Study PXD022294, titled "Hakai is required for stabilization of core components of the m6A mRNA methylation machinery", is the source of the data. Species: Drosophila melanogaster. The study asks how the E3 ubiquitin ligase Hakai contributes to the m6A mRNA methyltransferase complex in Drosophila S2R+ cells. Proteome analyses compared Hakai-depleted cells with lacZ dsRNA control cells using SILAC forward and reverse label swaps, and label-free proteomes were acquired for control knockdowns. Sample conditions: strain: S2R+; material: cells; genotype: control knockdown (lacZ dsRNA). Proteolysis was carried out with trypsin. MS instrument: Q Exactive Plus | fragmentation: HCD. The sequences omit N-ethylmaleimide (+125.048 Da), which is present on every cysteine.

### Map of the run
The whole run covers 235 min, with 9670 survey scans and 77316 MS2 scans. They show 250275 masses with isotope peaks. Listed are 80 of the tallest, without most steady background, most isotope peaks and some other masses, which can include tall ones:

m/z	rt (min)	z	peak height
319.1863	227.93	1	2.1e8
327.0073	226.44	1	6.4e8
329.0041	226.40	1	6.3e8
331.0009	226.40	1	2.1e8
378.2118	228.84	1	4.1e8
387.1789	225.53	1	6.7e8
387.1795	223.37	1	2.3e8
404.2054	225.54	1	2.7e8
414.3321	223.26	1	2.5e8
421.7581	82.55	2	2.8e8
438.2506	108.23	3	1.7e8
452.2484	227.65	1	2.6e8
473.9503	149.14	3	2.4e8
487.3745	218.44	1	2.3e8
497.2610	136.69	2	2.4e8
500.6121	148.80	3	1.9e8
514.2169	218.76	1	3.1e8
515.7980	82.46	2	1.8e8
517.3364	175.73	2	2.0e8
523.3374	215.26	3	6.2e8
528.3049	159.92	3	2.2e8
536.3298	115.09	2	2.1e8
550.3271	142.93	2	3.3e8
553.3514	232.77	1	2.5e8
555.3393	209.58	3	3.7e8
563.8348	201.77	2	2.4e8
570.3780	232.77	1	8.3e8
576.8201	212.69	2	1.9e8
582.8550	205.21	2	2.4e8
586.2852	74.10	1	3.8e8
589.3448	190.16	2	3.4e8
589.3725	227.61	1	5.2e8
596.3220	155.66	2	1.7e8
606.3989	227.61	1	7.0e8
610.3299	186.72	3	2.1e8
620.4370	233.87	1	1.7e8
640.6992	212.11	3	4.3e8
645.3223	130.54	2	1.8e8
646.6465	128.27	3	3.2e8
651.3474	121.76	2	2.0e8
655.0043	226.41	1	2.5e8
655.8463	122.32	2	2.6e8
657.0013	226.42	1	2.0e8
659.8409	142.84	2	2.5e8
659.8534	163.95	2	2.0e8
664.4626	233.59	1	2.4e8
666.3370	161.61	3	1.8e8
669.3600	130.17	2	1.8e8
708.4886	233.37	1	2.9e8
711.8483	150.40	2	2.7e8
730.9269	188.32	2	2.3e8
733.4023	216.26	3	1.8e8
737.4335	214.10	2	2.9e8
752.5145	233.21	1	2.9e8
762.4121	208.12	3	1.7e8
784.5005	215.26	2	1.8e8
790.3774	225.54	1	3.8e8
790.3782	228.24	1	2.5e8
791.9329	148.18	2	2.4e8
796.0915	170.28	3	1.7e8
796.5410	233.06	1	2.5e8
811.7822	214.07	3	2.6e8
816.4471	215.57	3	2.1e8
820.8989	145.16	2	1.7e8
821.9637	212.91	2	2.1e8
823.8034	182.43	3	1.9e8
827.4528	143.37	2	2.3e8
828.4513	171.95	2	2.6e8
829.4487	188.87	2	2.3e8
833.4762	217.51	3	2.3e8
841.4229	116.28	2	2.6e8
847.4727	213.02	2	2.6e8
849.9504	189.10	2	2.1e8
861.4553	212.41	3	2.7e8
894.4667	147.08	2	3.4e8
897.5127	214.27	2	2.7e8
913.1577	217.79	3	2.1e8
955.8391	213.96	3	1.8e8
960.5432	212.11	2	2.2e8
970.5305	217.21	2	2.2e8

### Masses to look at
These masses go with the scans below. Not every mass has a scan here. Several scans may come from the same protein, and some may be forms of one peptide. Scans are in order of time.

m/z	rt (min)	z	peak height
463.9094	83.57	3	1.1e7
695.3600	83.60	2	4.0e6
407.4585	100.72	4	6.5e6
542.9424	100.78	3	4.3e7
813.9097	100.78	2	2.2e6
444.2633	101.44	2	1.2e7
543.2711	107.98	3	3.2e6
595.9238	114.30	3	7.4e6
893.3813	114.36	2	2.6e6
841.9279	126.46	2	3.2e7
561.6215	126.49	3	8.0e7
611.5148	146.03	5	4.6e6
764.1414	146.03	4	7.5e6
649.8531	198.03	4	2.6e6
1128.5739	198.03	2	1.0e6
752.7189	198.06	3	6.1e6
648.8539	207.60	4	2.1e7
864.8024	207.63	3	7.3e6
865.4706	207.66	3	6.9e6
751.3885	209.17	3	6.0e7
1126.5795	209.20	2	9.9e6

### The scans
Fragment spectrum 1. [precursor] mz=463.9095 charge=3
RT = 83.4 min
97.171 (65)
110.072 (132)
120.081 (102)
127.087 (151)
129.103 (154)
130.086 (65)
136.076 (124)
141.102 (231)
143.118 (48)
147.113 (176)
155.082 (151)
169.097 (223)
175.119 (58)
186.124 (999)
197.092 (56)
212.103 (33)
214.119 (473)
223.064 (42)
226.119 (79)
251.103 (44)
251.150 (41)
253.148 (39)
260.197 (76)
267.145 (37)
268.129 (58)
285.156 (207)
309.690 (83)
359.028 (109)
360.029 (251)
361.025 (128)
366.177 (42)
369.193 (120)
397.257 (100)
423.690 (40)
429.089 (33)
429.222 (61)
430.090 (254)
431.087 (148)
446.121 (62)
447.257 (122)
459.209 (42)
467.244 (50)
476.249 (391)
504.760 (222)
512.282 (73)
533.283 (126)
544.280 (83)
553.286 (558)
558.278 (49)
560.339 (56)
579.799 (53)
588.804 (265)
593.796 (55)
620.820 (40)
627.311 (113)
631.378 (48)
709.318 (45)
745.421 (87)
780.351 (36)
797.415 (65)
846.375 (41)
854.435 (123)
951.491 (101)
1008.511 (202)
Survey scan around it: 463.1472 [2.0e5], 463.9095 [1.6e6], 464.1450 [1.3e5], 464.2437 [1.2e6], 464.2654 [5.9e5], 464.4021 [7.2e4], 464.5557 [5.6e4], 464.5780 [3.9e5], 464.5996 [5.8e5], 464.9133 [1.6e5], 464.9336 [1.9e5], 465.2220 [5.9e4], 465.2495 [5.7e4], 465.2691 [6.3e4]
Labelled peaks: y1 at 147.113 | y2 at 260.197 | y3 at 397.257 | y4 at 512.282 | y5 at 627.311 | y7 at 797.415 | y8 at 854.435 | y9 at 951.491 | y9++ at 476.249 | y10 at 1008.511 | y10++ at 504.760 | y11++ at 553.286 | y11+++ at 369.193 | y12++ at 588.804 | b2 at 214.119 | b3 at 285.156 | y1-H2O at 129.103 | y1-NH3 at 130.086 | y9-H2O++ at 467.244 | y11-H2O++ at 544.280 | y12-H2O++ at 579.799 | b2-NH3 at 197.092 | b3-H2O at 267.145 | b3-NH3 at 268.129 | a2 at 186.124 | internal PG-CO at 127.087 | internal AP-CO at 141.102 | internal PG at 155.082 | internal AP at 169.097 | internal GPG at 212.103 | internal APG at 226.119 | internal HL at 251.150 | internal DHL at 366.177 | imm. H at 110.072
Top candidate: NVAPGPGGLDDHLK
Match confidence: 0.99

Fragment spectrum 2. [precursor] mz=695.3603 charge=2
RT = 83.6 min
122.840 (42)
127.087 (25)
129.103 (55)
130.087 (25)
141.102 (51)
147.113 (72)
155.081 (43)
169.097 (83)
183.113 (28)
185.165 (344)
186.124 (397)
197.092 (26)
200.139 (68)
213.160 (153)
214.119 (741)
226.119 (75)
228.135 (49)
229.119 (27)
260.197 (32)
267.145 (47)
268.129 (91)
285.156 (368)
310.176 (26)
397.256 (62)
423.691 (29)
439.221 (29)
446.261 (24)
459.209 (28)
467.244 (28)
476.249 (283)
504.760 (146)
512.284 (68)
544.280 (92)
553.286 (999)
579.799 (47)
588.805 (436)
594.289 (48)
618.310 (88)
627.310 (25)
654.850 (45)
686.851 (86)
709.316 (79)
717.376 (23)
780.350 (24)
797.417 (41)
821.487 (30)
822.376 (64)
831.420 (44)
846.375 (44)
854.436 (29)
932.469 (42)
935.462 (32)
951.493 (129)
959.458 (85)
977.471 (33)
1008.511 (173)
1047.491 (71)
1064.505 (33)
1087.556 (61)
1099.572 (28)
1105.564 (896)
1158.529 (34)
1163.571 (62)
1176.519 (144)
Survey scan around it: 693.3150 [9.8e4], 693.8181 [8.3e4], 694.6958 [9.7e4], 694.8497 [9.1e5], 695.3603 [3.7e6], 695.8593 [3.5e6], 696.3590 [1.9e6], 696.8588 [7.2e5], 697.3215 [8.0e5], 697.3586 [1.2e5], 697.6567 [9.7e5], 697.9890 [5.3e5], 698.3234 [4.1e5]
The same neutral mass as scan 1, in a different charge state and at about the same time. The peaks in common include scan 1's y7, y8, y9, y9++, y10, y10++, y11++ and y12++.
Labelled peaks: y1 at 147.113 | y2 at 260.197 | y3 at 397.256 | y4 at 512.284 | y5 at 627.310 | y7 at 797.417 | y8 at 854.436 | y9 at 951.493 | y9++ at 476.249 | y10 at 1008.511 | y10++ at 504.760 | y11 at 1105.564 | y11++ at 553.286 | y12++ at 588.805 | b2 at 214.119 | b3 at 285.156 | y1-H2O at 129.103 | y1-NH3 at 130.087 | y9-H2O++ at 467.244 | y11-H2O at 1087.556 | y11-H2O++ at 544.280 | y12-H2O++ at 579.799 | b2-NH3 at 197.092 | b3-H2O at 267.145 | b3-NH3 at 268.129 | a2 at 186.124 | precursor-NH3++ at 686.851 | internal PG-CO at 127.087 | internal AP-CO at 141.102 | internal PG at 155.081 | internal AP at 169.097 | internal APG at 226.119 | internal GGL at 228.135 | internal LD at 229.119
Top candidate: NVAPGPGGLDDHLK
Match confidence: 0.99

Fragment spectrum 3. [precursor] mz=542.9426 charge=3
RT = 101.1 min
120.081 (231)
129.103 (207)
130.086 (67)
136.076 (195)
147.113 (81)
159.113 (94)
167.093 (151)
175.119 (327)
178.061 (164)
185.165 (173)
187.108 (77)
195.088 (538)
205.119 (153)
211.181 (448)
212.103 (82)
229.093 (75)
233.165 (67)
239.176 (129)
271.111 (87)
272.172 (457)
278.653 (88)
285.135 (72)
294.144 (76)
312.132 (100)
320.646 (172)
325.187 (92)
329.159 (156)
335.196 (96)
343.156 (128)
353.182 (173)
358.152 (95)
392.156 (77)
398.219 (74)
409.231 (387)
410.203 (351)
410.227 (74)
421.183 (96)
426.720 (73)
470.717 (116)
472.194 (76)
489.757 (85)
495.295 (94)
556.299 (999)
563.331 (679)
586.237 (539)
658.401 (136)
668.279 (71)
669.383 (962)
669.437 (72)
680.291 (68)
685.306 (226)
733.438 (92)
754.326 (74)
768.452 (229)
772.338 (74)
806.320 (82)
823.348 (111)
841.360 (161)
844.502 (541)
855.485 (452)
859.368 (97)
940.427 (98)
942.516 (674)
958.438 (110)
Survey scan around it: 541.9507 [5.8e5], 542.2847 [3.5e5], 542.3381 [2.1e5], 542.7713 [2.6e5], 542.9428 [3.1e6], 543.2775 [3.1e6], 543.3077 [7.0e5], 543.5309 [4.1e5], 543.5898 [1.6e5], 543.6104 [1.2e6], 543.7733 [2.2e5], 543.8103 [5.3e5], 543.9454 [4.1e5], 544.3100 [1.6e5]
Labelled peaks: y1 at 175.119 | y2 at 272.172 | y3 at 409.231 | y3++ at 205.119 | y4 at 556.299 | y4++ at 278.653 | y5 at 669.383 | y5++ at 335.196 | y6 at 768.452 | y7 at 855.485 | y8 at 942.516 | b2 at 195.088 | b3 at 358.152 | b4 at 472.194 | b5 at 586.237 | b6 at 685.306 | b6++ at 343.156 | b7 at 772.338 | b8 at 859.368 | b9 at 958.438 | b6-NH3 at 668.279 | b7-H2O at 754.326 | b8-H2O at 841.360 | b8-H2O++ at 421.183 | b9-H2O at 940.427 | b9-H2O++ at 470.717 | a2 at 167.093 | internal VS-CO at 159.113 | internal VS at 187.108 | internal NN at 229.093 | internal FH at 285.135 | internal YNN at 392.156 | internal LFH at 398.219 | imm. F at 120.081 | imm. Y at 136.076
Top candidate: GHYNNVSSVLFHPR
Match confidence: 0.99

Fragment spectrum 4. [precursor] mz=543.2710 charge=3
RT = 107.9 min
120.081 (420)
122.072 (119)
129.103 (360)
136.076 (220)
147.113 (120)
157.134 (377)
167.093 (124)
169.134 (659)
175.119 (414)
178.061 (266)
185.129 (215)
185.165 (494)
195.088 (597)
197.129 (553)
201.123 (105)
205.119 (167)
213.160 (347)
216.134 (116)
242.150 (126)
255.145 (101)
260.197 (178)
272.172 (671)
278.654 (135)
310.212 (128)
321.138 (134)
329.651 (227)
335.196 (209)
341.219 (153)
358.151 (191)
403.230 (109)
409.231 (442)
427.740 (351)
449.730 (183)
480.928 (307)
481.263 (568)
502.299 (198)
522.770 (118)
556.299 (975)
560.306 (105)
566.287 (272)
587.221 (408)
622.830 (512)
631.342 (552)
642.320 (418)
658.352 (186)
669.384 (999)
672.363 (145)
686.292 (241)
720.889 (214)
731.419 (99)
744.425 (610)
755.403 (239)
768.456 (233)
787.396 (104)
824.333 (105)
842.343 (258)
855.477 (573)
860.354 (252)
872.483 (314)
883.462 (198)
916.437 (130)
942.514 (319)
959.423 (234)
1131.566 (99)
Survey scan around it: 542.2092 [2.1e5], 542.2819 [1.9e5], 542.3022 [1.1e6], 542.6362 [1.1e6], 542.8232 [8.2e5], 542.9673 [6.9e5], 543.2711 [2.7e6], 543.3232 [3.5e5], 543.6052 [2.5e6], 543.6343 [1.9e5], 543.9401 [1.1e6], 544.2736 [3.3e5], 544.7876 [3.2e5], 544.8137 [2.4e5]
Relative to scan 3, the neutral mass is about 0.99 Da heavier. Shared peaks include that scan's y3++, y4, y4++, y5, y5++, y6, y7 and y8. Shifted by that mass: that scan's b5 to 587.221, b6 to 686.292, b8 to 860.354, b9 to 959.423.
Labelled peaks: y1 at 175.119 | y2 at 272.172 | y3 at 409.231 | y3++ at 205.119 | y4 at 556.299 | y4++ at 278.654 | y5 at 669.384 | y5++ at 335.196 | y6 at 768.456 | y7 at 855.477 | y8 at 942.514 | b2 at 195.088 | b3 at 358.151 | b5 at 587.221 | b6 at 686.292 | b8 at 860.354 | b9 at 959.423 | y2-NH3 at 255.145 | b8-H2O at 842.343 | a2 at 167.093 | internal VL-CO at 185.165 | internal VL at 213.160 | imm. F at 120.081 | imm. Y at 136.076
Top candidate: GHYNN[Deamidated]VSSVLFHPR
Match confidence: 0.70
Other candidates: GHYN[Deamidated]NVSSVLFHPR (confidence 0.25)

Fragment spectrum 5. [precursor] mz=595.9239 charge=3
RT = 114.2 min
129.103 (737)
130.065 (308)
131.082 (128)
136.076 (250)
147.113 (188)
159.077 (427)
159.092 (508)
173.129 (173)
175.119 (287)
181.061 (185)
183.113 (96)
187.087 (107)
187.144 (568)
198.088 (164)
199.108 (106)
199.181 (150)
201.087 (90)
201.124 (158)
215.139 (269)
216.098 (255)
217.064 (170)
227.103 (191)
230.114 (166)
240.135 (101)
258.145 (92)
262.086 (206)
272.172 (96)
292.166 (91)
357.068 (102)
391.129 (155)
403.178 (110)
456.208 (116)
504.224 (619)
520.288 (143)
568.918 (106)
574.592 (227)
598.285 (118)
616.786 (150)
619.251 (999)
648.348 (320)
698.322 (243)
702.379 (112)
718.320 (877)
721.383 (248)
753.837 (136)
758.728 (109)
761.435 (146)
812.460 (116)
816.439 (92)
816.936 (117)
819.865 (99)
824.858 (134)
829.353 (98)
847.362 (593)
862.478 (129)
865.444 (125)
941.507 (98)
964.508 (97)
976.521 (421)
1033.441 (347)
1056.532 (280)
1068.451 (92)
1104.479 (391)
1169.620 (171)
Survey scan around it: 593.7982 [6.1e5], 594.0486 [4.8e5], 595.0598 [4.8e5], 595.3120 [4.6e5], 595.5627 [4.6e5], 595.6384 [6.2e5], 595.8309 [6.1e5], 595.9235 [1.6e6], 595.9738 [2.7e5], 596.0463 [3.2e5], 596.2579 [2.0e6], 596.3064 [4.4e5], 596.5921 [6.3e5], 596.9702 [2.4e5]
Labelled peaks: y1 at 175.119 | y2 at 403.178 | y3 at 504.224 | y4 at 619.251 | y5 at 718.320 | y6 at 847.362 | y7 at 1033.441 | y8 at 1104.479 | y9++ at 616.786 | y10++ at 698.322 | y12++ at 819.865 | b2 at 262.086 | b3 at 391.129 | b8 at 1068.451 | y6-H2O at 829.353 | y11-H2O++ at 753.837 | b2-CH4SO at 198.088 | precursor-CH4SO+++ at 574.592 | internal YK at 292.166 | imm. Y at 136.076 | imm. W at 159.092
Top candidate: M[Oxidation]NEYKAWEVDTCR
Match confidence: 0.99
Looks chimeric with: TLNTIQFTPR [z=2] - b2 at 215.139 | y2 at 272.172 | y4 at 520.288 | y5 at 648.348 | y6 at 761.435 | y7 at 862.478 | y8 at 976.521

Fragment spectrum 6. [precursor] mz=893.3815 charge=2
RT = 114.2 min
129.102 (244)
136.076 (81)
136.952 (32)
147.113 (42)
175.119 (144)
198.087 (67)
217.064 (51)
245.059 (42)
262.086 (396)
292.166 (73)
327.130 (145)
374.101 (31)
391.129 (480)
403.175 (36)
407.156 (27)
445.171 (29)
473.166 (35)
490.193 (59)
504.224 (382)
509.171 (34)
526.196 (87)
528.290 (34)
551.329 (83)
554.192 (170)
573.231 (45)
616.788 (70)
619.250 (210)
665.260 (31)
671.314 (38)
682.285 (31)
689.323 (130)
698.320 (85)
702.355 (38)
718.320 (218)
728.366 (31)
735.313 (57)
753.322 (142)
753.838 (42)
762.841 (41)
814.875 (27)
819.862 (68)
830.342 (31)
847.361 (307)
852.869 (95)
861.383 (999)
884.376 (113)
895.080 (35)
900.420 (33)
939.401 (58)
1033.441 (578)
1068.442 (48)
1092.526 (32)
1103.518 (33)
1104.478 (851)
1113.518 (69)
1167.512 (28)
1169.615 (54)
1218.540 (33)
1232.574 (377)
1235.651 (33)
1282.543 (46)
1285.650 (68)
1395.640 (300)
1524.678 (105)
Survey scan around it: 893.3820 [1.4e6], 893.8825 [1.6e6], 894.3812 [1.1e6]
Same neutral mass as scan 5, at another charge and at about the same time. Recurring here: scan 5's y4, y5, y6, y7, y8, y9++, y10++ and y12++.
Labelled peaks: y1 at 175.119 | y2 at 403.175 | y3 at 504.224 | y4 at 619.250 | y5 at 718.320 | y6 at 847.361 | y7 at 1033.441 | y8 at 1104.478 | y9 at 1232.574 | y9++ at 616.788 | y10 at 1395.640 | y10++ at 698.320 | y11 at 1524.678 | y11++ at 762.841 | y12++ at 819.862 | b2 at 262.086 | b3 at 391.129 | b4 at 554.192 | b5 at 682.285 | b6 at 753.322 | b7 at 939.401 | b8 at 1068.442 | b9 at 1167.512 | b10 at 1282.543 | y6-NH3 at 830.342 | y10-H2O++ at 689.323 | y11-H2O++ at 753.838 | b2-CH4SO at 198.087 | b2-NH3 at 245.059 | b3-CH4SO at 327.130 | b3-NH3 at 374.101 | b4-CH4SO at 490.193 | b5-NH3 at 665.260 | b6-H2O at 735.313 | b9-CH4SO at 1103.518 | b10-CH4SO at 1218.540 | a4 at 526.196 | precursor-CH4SO++ at 861.383 | precursor-H2O++ at 884.376 | internal YK at 292.166 | internal NEY at 407.156 | imm. Y at 136.076
Top candidate: M[Oxidation]NEYKAWEVDTCR
Match confidence: 0.99

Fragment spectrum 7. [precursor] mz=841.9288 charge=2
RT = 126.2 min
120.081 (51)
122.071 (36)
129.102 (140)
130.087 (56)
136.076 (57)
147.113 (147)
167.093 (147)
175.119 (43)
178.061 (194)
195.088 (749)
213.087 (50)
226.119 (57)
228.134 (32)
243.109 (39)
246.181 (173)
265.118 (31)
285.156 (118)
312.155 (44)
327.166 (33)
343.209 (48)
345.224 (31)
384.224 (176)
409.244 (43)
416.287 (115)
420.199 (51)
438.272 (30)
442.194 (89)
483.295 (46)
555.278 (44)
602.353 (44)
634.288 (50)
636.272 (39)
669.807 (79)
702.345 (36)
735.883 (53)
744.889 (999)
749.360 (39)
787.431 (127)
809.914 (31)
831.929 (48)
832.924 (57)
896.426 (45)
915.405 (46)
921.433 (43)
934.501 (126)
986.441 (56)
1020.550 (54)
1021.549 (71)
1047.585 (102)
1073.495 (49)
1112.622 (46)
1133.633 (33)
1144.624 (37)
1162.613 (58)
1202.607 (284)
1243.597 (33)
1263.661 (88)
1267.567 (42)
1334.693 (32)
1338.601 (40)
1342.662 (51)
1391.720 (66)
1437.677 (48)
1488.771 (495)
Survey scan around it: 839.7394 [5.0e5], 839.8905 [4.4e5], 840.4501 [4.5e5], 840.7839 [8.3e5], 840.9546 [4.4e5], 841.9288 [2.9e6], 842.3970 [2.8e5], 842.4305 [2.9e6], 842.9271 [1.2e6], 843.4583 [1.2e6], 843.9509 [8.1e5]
Labelled peaks: y1 at 147.113 | y2 at 246.181 | y4 at 416.287 | y6 at 602.353 | y8 at 787.431 | y9 at 934.501 | y10 at 1047.585 | y11 at 1162.613 | y12 at 1263.661 | y13 at 1334.693 | y14 at 1391.720 | y15 at 1488.771 | y15++ at 744.889 | b2 at 195.088 | b5 at 420.199 | b7 at 636.272 | b8 at 749.360 | b9 at 896.426 | b13 at 1267.567 | b13++ at 634.288 | b14 at 1338.601 | b14++ at 669.807 | b15 at 1437.677 | y1-H2O at 129.102 | y1-NH3 at 130.087 | y15-H2O++ at 735.883 | a2 at 167.093 | precursor-H2O++ at 832.924 | internal PGA at 226.119 | internal PGAT at 327.166 | internal PGATD at 442.194 | internal PGATDL at 555.278 | imm. F at 120.081
Top candidate: GHPGATDLFGQADAVVK
Match confidence: 0.99

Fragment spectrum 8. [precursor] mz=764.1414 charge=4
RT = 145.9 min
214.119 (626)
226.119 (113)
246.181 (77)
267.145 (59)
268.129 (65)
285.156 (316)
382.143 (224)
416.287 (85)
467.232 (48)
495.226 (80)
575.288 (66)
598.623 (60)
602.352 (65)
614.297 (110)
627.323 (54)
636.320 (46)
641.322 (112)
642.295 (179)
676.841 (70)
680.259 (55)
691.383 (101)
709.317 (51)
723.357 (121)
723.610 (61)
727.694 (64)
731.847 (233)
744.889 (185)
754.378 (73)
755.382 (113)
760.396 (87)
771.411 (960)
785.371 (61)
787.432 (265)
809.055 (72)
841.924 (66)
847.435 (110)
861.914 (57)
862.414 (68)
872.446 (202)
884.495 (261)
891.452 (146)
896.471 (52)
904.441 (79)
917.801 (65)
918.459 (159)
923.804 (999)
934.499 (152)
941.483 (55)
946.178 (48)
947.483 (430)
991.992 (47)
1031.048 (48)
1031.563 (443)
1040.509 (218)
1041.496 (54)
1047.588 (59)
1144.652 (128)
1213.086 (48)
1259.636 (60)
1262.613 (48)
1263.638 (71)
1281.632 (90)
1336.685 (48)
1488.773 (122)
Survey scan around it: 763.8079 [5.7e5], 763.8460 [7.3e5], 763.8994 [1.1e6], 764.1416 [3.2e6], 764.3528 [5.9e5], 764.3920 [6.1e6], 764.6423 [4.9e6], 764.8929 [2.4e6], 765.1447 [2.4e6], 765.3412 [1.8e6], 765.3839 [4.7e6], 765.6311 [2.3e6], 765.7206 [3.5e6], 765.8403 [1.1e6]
Against scan 7, the neutral mass is about 1370.69 Da heavier. The peaks in common include scan 7's y2, y4, y6, y8, y9, y10, y15 and y15++.
Labelled peaks: y2 at 246.181 | y4 at 416.287 | y6 at 602.352 | y8 at 787.432 | y9 at 934.499 | y10 at 1047.588 | y15 at 1488.773 | y15++ at 744.889 | y17++ at 841.924 | y20++ at 1031.048 | y25++ at 1259.636 | y26+++ at 872.446 | y27++ at 1336.685 | y27+++ at 891.452 | y28+++ at 923.804 | y29+++ at 947.483 | b2 at 214.119 | b3 at 285.156 | b3-H2O at 267.145 | b3-NH3 at 268.129 | internal APG at 226.119
Top candidate: NVAPGPGGLDDHLKGHPGATDLFGQADAVVK
Match confidence: 0.99

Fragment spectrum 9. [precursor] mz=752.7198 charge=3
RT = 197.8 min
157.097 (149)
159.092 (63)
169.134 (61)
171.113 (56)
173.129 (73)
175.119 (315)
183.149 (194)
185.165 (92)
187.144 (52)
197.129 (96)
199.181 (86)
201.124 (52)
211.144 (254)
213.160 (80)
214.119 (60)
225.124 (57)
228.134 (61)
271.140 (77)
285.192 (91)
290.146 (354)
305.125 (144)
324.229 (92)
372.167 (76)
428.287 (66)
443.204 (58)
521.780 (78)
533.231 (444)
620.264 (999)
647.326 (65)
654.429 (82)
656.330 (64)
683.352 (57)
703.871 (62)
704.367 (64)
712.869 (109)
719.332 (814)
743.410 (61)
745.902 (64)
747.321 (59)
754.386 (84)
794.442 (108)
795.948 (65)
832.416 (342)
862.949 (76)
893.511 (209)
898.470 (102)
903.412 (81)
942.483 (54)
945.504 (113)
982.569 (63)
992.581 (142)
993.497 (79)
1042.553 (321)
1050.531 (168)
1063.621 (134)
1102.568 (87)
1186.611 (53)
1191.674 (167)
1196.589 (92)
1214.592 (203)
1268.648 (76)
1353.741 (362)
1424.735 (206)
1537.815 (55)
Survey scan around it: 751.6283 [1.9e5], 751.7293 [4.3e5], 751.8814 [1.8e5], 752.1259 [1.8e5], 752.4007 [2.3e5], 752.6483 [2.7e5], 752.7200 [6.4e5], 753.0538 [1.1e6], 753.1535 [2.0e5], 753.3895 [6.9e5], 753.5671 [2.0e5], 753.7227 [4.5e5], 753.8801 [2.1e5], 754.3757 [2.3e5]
Labelled peaks: y1 at 175.119 | y2 at 290.146 | y5 at 533.231 | y6 at 620.264 | y7 at 719.332 | y8 at 832.416 | y9 at 945.504 | y10 at 1042.553 | y10++ at 521.780 | y13 at 1353.741 | y14++ at 745.902 | y16++ at 862.949 | y17++ at 898.470 | y19++ at 1050.531 | b2 at 157.097 | b3 at 271.140 | b8 at 903.412 | b11 at 1214.592 | b12++ at 656.330 | b13 at 1424.735 | b13++ at 712.869 | b14 at 1537.815 | b4-H2O at 443.204 | b11-H2O at 1196.589 | b12-H2O++ at 647.326 | b13-H2O++ at 703.871 | internal LP-CO at 183.149 | internal IV-CO at 185.165 | internal LP at 211.144 | internal IV at 213.160 | internal VN at 214.119 | internal NW[Trp->Kynurenin] at 305.125 | internal LPL at 324.229 | internal SFH at 372.167 | imm. W at 159.092 | b13-H2O++ isotope at 704.367
Top candidate: GVNW[Trp->Kynurenin]ASFHPTLPLIVSGADDR
Match confidence: 0.90

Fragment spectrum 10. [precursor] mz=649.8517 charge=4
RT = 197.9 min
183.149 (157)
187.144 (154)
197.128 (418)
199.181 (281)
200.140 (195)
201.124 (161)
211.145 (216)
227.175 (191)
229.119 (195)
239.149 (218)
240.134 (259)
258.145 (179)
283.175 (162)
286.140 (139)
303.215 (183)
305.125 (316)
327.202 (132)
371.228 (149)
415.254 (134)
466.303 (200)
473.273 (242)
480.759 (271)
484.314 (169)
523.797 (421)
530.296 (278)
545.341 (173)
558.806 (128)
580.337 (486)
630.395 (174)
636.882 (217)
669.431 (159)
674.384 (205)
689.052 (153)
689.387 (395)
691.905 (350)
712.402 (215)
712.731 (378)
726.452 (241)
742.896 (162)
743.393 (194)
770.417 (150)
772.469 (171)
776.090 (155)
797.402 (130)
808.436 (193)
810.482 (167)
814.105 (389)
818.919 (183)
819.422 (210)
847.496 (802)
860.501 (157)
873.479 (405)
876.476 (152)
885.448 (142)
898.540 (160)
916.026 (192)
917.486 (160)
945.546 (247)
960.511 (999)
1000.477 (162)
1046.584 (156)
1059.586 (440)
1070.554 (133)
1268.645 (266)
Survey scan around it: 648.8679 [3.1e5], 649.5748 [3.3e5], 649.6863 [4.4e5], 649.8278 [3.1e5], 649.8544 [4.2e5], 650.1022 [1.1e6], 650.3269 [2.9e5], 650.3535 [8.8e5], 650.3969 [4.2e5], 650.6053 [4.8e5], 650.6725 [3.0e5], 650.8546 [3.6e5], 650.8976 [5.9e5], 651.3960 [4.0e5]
Compared with scan 9, the neutral mass is about 340.24 Da heavier. Shifted by that mass, divided by the ion's charge: scan 9's y2 to 630.395 (y5 here), y5 to 873.479 (y8 here), y6 to 960.511 (y9 here), y7 to 1059.586 (y10 here), y10++ to 691.905 (y13++ here).
Labelled peaks: y5 at 630.395 | y8 at 873.479 | y9 at 960.511 | y9++ at 480.759 | y10 at 1059.586 | y10++ at 530.296 | y13++ at 691.905 | y16++ at 847.496 | y17++ at 916.026 | y19+++ at 689.052 | y20+++ at 712.731 | y21+++ at 776.090 | y22+++ at 814.105 | b18-H2O++ at 917.486
Top candidate: GVNW[Trp->Kynurenin]ASFHPTLPLIVSGADDRLVK
Match confidence: 0.80

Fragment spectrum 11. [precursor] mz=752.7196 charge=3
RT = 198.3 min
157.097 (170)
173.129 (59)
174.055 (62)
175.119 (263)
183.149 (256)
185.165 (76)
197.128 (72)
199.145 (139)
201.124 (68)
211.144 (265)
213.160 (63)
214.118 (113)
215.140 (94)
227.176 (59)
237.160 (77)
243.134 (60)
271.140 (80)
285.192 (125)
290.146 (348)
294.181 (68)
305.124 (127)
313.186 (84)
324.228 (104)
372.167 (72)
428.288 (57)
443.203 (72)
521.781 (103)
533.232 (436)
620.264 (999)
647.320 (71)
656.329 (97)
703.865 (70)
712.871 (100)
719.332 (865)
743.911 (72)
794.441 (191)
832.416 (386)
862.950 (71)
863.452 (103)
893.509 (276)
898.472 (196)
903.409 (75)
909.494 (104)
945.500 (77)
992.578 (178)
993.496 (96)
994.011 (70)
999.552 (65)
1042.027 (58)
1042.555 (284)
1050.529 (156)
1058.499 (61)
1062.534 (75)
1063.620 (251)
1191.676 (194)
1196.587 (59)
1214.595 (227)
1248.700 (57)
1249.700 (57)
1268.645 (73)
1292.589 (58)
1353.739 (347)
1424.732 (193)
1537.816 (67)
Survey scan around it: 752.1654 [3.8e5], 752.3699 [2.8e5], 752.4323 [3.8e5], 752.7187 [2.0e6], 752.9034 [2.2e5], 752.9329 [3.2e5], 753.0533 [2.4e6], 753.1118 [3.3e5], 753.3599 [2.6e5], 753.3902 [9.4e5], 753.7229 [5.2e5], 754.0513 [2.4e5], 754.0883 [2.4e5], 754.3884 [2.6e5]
The same precursor as scan 9 and at about the same time. Shared peaks include that scan's y8, y9, y10, y10++, y13, y16++, y17++ and y19++.
Labelled peaks: y1 at 175.119 | y2 at 290.146 | y5 at 533.232 | y6 at 620.264 | y7 at 719.332 | y8 at 832.416 | y9 at 945.500 | y10 at 1042.555 | y10++ at 521.781 | y13 at 1353.739 | y16++ at 862.950 | y17++ at 898.472 | y19++ at 1050.529 | b2 at 157.097 | b3 at 271.140 | b8 at 903.409 | b11 at 1214.595 | b12++ at 656.329 | b13 at 1424.732 | b13++ at 712.871 | b14 at 1537.816 | b4-H2O at 443.203 | b11-H2O at 1196.587 | b12-H2O++ at 647.320 | b13-H2O++ at 703.865 | internal LP-CO at 183.149 | internal IV-CO at 185.165 | internal TL-H2O at 197.128 | internal LP at 211.144 | internal IV at 213.160 | internal VN at 214.118 | internal TL at 215.140 | internal LI at 227.176 | internal NW[Trp->Kynurenin] at 305.124 | internal LPL at 324.228 | internal SFH at 372.167 | y16++ isotope at 863.452
Top candidate: GVNW[Trp->Kynurenin]ASFHPTLPLIVSGADDR
Match confidence: 0.90

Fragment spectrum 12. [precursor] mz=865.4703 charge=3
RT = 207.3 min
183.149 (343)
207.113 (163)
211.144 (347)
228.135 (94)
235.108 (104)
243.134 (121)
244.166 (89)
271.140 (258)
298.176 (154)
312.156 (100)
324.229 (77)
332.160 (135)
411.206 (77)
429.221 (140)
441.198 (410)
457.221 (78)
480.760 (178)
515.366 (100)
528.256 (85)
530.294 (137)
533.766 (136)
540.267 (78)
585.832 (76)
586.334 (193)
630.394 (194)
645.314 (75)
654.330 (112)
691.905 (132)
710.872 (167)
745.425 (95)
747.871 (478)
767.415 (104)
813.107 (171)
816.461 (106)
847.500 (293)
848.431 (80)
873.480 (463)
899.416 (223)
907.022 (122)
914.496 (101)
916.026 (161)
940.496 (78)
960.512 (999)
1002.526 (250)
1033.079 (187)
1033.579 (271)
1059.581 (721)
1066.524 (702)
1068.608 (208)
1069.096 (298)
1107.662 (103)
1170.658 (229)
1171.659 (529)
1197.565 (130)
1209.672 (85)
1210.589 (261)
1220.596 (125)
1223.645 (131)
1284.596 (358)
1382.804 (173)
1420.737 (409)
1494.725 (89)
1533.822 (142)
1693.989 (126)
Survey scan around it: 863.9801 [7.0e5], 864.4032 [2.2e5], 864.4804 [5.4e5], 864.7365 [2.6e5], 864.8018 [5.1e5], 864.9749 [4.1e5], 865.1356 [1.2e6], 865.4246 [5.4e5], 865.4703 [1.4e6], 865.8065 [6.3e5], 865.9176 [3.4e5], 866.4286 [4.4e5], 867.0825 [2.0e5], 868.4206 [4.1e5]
Labelled peaks: y4 at 515.366 | y5 at 630.394 | y6 at 745.425 | y7 at 816.461 | y8 at 873.480 | y9 at 960.512 | y9++ at 480.760 | y10 at 1059.581 | y10++ at 530.294 | y13 at 1382.804 | y13++ at 691.905 | y16 at 1693.989 | y16++ at 847.500 | y17++ at 916.026 | y19++ at 1033.079 | b3 at 271.140 | b4 at 457.221 | b5 at 528.256 | b8 at 899.416 | b12++ at 654.330 | b13 at 1420.737 | b13++ at 710.872 | b14 at 1533.822 | b14++ at 767.415 | b23++ at 1223.645 | y17-H2O++ at 907.022 | internal LP-CO at 183.149 | internal SF-CO at 207.113 | internal LP at 211.144 | internal SF at 235.108 | internal LPL at 324.229 | y19++ isotope at 1033.579
Top candidate: GVNWASFHPTLPLIVSGADDRLVK as its M+2 isotope
Match confidence: 0.99

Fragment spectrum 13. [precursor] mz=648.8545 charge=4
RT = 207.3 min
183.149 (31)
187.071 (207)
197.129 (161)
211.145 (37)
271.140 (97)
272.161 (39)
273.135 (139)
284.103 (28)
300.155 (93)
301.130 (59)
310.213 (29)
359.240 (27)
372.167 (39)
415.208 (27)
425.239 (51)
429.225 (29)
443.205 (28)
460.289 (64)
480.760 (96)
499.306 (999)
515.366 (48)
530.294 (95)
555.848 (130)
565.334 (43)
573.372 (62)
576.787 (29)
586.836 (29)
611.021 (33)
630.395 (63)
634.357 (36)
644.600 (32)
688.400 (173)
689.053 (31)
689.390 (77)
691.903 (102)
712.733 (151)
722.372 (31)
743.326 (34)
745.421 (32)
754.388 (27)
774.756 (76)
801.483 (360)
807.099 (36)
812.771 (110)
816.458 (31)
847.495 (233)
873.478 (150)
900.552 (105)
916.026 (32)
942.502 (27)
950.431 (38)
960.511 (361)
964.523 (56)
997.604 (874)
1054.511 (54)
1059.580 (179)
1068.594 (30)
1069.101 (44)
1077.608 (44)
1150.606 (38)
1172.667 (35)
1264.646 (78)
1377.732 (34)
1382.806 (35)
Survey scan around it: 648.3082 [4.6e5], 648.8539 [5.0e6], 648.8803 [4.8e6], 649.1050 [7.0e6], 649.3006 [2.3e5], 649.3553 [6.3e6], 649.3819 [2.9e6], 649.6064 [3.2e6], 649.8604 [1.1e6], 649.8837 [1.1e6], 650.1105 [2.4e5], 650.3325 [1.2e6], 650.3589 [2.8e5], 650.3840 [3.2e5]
Labelled peaks: y4 at 515.366 | y5 at 630.395 | y6 at 745.421 | y7 at 816.458 | y8 at 873.478 | y9 at 960.511 | y9++ at 480.760 | y10 at 1059.580 | y10++ at 530.294 | y11 at 1172.667 | y11++ at 586.836 | y13 at 1382.806 | y13++ at 691.903 | y16++ at 847.495 | y16+++ at 565.334 | y17++ at 916.026 | y17+++ at 611.021 | y19+++ at 689.053 | y20++ at 1068.594 | y20+++ at 712.733 | y21+++ at 774.756 | y22+++ at 812.771 | b3 at 271.140 | y9-H2O at 942.502 | precursor-NH3++++ at 644.600 | internal LP-CO at 183.149 | internal LP at 211.145 | internal NW-CO at 273.135 | internal NW at 301.130 | internal NWA at 372.167 | internal ASFH at 443.205 | y20++ isotope at 1069.101
Top candidate: GVNWASFHPTLPLIVSGADDRLVK
Match confidence: 0.99
Looks chimeric with: DALPVLDITALR [z=2] - b2 at 187.071 | b3 at 300.155 | y3 at 359.240 | y4 at 460.289 | y5 at 573.372 | y6 at 688.400 | y7 at 801.483 | y8 at 900.552 | y9 at 997.604

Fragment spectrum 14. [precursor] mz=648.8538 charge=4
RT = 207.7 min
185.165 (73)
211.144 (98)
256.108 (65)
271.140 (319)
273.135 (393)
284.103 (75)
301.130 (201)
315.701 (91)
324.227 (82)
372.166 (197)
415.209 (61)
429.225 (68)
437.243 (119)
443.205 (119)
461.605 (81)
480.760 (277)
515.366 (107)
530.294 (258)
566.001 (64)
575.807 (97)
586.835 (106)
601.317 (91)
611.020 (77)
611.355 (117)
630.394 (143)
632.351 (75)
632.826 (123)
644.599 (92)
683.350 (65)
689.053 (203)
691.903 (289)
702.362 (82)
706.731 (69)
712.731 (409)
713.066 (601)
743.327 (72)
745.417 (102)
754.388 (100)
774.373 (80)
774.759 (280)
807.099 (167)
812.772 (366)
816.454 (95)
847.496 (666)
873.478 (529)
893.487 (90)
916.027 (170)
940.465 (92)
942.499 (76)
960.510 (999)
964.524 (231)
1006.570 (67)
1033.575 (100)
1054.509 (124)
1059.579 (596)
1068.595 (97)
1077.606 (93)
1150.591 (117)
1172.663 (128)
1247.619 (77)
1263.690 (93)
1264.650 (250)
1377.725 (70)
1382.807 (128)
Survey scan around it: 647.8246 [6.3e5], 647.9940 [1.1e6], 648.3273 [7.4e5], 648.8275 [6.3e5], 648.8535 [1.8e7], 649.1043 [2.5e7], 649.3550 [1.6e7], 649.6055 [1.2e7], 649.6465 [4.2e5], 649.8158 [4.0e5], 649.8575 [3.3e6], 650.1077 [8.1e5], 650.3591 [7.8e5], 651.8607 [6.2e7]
Same precursor as scan 13 and at about the same time. Recurring here: that scan's y16++, y17++, y17+++, y19+++, y20++, y20+++, y21+++ and y22+++.
Labelled peaks: y4 at 515.366 | y5 at 630.394 | y5++ at 315.701 | y6 at 745.417 | y7 at 816.454 | y8 at 873.478 | y8++ at 437.243 | y9 at 960.510 | y9++ at 480.760 | y10 at 1059.579 | y10++ at 530.294 | y11 at 1172.663 | y11++ at 586.835 | y13 at 1382.807 | y13++ at 691.903 | y13+++ at 461.605 | y16++ at 847.496 | y17++ at 916.027 | y17+++ at 611.020 | y19+++ at 689.053 | y20++ at 1068.595 | y20+++ at 712.731 | y21+++ at 774.759 | y22+++ at 812.772 | b3 at 271.140 | y9-H2O at 942.499 | b13-NH3++ at 702.362 | precursor-NH3++++ at 644.599 | internal LP at 211.144 | internal NW-CO at 273.135 | internal NW at 301.130 | internal LPL at 324.227 | internal NWA at 372.166 | internal ASFH at 443.205 | y17+++ isotope at 611.355 | y20+++ isotope at 713.066
Top candidate: GVNWASFHPTLPLIVSGADDRLVK
Match confidence: 0.99

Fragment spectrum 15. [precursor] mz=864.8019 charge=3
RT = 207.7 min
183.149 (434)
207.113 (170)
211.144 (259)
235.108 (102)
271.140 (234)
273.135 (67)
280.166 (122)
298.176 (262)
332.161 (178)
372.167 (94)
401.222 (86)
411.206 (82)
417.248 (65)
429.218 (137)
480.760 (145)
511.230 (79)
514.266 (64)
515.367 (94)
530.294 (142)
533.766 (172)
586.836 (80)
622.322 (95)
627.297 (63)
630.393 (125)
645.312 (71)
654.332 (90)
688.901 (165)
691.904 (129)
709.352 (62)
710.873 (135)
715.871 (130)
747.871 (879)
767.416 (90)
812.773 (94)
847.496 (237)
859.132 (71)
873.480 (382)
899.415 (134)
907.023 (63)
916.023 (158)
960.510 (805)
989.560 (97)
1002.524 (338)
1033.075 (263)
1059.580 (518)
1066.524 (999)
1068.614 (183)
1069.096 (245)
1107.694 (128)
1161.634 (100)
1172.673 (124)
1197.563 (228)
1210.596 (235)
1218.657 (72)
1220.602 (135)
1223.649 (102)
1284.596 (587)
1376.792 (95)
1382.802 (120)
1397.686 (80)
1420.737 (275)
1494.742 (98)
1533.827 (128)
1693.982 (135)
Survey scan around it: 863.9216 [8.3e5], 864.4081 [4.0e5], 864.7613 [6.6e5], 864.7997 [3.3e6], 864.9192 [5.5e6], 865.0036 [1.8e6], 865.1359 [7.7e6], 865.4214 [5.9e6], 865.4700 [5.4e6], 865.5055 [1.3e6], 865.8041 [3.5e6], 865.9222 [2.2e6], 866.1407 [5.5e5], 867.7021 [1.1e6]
Same neutral mass as scan 14, at another charge and at about the same time. Recurring here: scan 14's y10++, y11, y11++, y13, y13++, y16++, y17++ and y22+++.
Labelled peaks: y4 at 515.367 | y5 at 630.393 | y8 at 873.480 | y9 at 960.510 | y9++ at 480.760 | y10 at 1059.580 | y10++ at 530.294 | y11 at 1172.673 | y11++ at 586.836 | y13 at 1382.802 | y13++ at 691.904 | y16 at 1693.982 | y16++ at 847.496 | y17++ at 916.023 | y18++ at 989.560 | y19++ at 1033.075 | y21++ at 1161.634 | y22++ at 1218.657 | y22+++ at 812.773 | b3 at 271.140 | b8 at 899.415 | b11 at 1210.596 | b12++ at 654.332 | b13 at 1420.737 | b13++ at 710.873 | b14 at 1533.827 | b14++ at 767.416 | b23++ at 1223.649 | y17-H2O++ at 907.023 | b5-NH3 at 511.230 | precursor-NH3+++ at 859.132 | internal LP-CO at 183.149 | internal SF-CO at 207.113 | internal LP at 211.144 | internal SF at 235.108 | internal NWA at 372.167
Top candidate: GVNWASFHPTLPLIVSGADDRLVK
Match confidence: 0.99

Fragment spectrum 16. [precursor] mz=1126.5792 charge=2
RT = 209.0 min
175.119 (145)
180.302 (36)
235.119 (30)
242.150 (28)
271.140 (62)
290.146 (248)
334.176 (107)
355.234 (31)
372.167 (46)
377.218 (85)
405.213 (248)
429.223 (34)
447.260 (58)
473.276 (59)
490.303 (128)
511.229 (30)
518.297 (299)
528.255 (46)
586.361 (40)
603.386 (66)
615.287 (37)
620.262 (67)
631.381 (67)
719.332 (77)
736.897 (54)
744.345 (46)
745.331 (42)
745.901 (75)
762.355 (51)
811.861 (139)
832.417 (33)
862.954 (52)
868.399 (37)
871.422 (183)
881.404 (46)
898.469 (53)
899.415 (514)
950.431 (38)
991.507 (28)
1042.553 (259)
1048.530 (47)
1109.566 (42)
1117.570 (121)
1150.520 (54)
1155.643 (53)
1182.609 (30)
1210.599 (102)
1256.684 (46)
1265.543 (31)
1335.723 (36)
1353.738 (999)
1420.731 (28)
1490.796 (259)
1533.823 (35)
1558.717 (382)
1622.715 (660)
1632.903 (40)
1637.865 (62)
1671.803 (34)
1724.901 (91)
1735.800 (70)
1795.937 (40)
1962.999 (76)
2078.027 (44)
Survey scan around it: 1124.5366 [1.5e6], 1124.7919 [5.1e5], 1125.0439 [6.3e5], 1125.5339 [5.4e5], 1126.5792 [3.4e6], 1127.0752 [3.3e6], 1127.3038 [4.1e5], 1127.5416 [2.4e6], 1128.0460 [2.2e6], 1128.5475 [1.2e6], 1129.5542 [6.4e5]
Against scan 11, this peptide measures about 3.99 Da lighter. The peaks in common include that scan's y2, y6, y7, y8, y10, y13, y16++ and y17++. Shifted by that mass, divided by the ion's charge: that scan's b8 to 899.415, b11 to 1210.599, b13 to 1420.731, b14 to 1533.823, y19++ to 1048.530.
Labelled peaks: y1 at 175.119 | y2 at 290.146 | y6 at 620.262 | y7 at 719.332 | y8 at 832.417 | y10 at 1042.553 | y11 at 1155.643 | y12 at 1256.684 | y13 at 1353.738 | y14 at 1490.796 | y14++ at 745.901 | y15 at 1637.865 | y16 at 1724.901 | y16++ at 862.954 | y17 at 1795.937 | y17++ at 898.469 | y18++ at 991.507 | y19++ at 1048.530 | b3 at 271.140 | b5 at 528.255 | b6 at 615.287 | b7 at 762.355 | b8 at 899.415 | b11 at 1210.599 | b13 at 1420.731 | b14 at 1533.823 | b15 at 1632.903 | b19 at 1962.999 | b20 at 2078.027 | y13-H2O at 1335.723 | y14-H2O++ at 736.897 | b5-NH3 at 511.229 | b7-H2O at 744.345 | b7-NH3 at 745.331 | b8-H2O at 881.404 | a8 at 871.422 | a11 at 1182.609 | precursor-H2O++ at 1117.570 | internal HP at 235.119 | internal NWA at 372.167
Top candidate: GVNWASFHPTLPLIVSGADDR
Match confidence: 0.99
Looks chimeric with: AIGYLIPLM[Oxidation]DAEYANYYTR [z=2] - b3 at 242.150 | b4 at 405.213 | b5 at 518.297 | b6 at 631.381 | y7 at 950.431 | y9 at 1150.520 | y10 at 1265.543 | y13 at 1622.715 | y14 at 1735.800

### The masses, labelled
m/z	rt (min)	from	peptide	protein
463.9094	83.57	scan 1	NVAPGPGGLDDHLK	alphaCOP
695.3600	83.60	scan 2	NVAPGPGGLDDHLK	alphaCOP
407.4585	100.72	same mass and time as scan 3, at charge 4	GHYNNVSSVLFHPR	alphaCOP
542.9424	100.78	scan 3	GHYNNVSSVLFHPR	alphaCOP
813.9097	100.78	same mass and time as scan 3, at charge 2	GHYNNVSSVLFHPR	alphaCOP
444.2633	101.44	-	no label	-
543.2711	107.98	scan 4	GHYNN[Deamidated]VSSVLFHPR (site uncertain)	alphaCOP
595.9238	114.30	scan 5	M[Oxidation]NEYKAWEVDTCR	alphaCOP
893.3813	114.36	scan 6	M[Oxidation]NEYKAWEVDTCR	alphaCOP
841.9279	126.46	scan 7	GHPGATDLFGQADAVVK	alphaCOP
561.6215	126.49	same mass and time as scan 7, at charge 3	GHPGATDLFGQADAVVK	alphaCOP
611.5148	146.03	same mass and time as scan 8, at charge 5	NVAPGPGGLDDHLKGHPGATDLFGQADAVVK	alphaCOP
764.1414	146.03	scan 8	NVAPGPGGLDDHLKGHPGATDLFGQADAVVK	alphaCOP
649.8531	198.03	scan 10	GVNW[Trp->Kynurenin]ASFHPTLPLIVSGADDRLVK (uncertain)	alphaCOP, if the peptide is right
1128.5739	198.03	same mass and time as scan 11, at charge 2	GVNW[Trp->Kynurenin]ASFHPTLPLIVSGADDR	alphaCOP
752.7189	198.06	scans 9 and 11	GVNW[Trp->Kynurenin]ASFHPTLPLIVSGADDR	alphaCOP
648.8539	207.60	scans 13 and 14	GVNWASFHPTLPLIVSGADDRLVK	alphaCOP
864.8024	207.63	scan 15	GVNWASFHPTLPLIVSGADDRLVK	alphaCOP
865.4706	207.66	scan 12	GVNWASFHPTLPLIVSGADDRLVK as its M+2 isotope	alphaCOP
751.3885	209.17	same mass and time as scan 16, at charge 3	GVNWASFHPTLPLIVSGADDR	alphaCOP
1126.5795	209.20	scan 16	GVNWASFHPTLPLIVSGADDR	alphaCOP

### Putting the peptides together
- Scans 1, 2, 3, 4, 5, 6, 7, 8, 9, 11, 12, 13, 14, 15 and 16: 7 peptides of Coatomer subunit alpha (alphaCOP, Q9W0B8). These scans cover residues 171-201, 210-233 and 237-263 of its 1234 residues. Scan 10 may belong here too.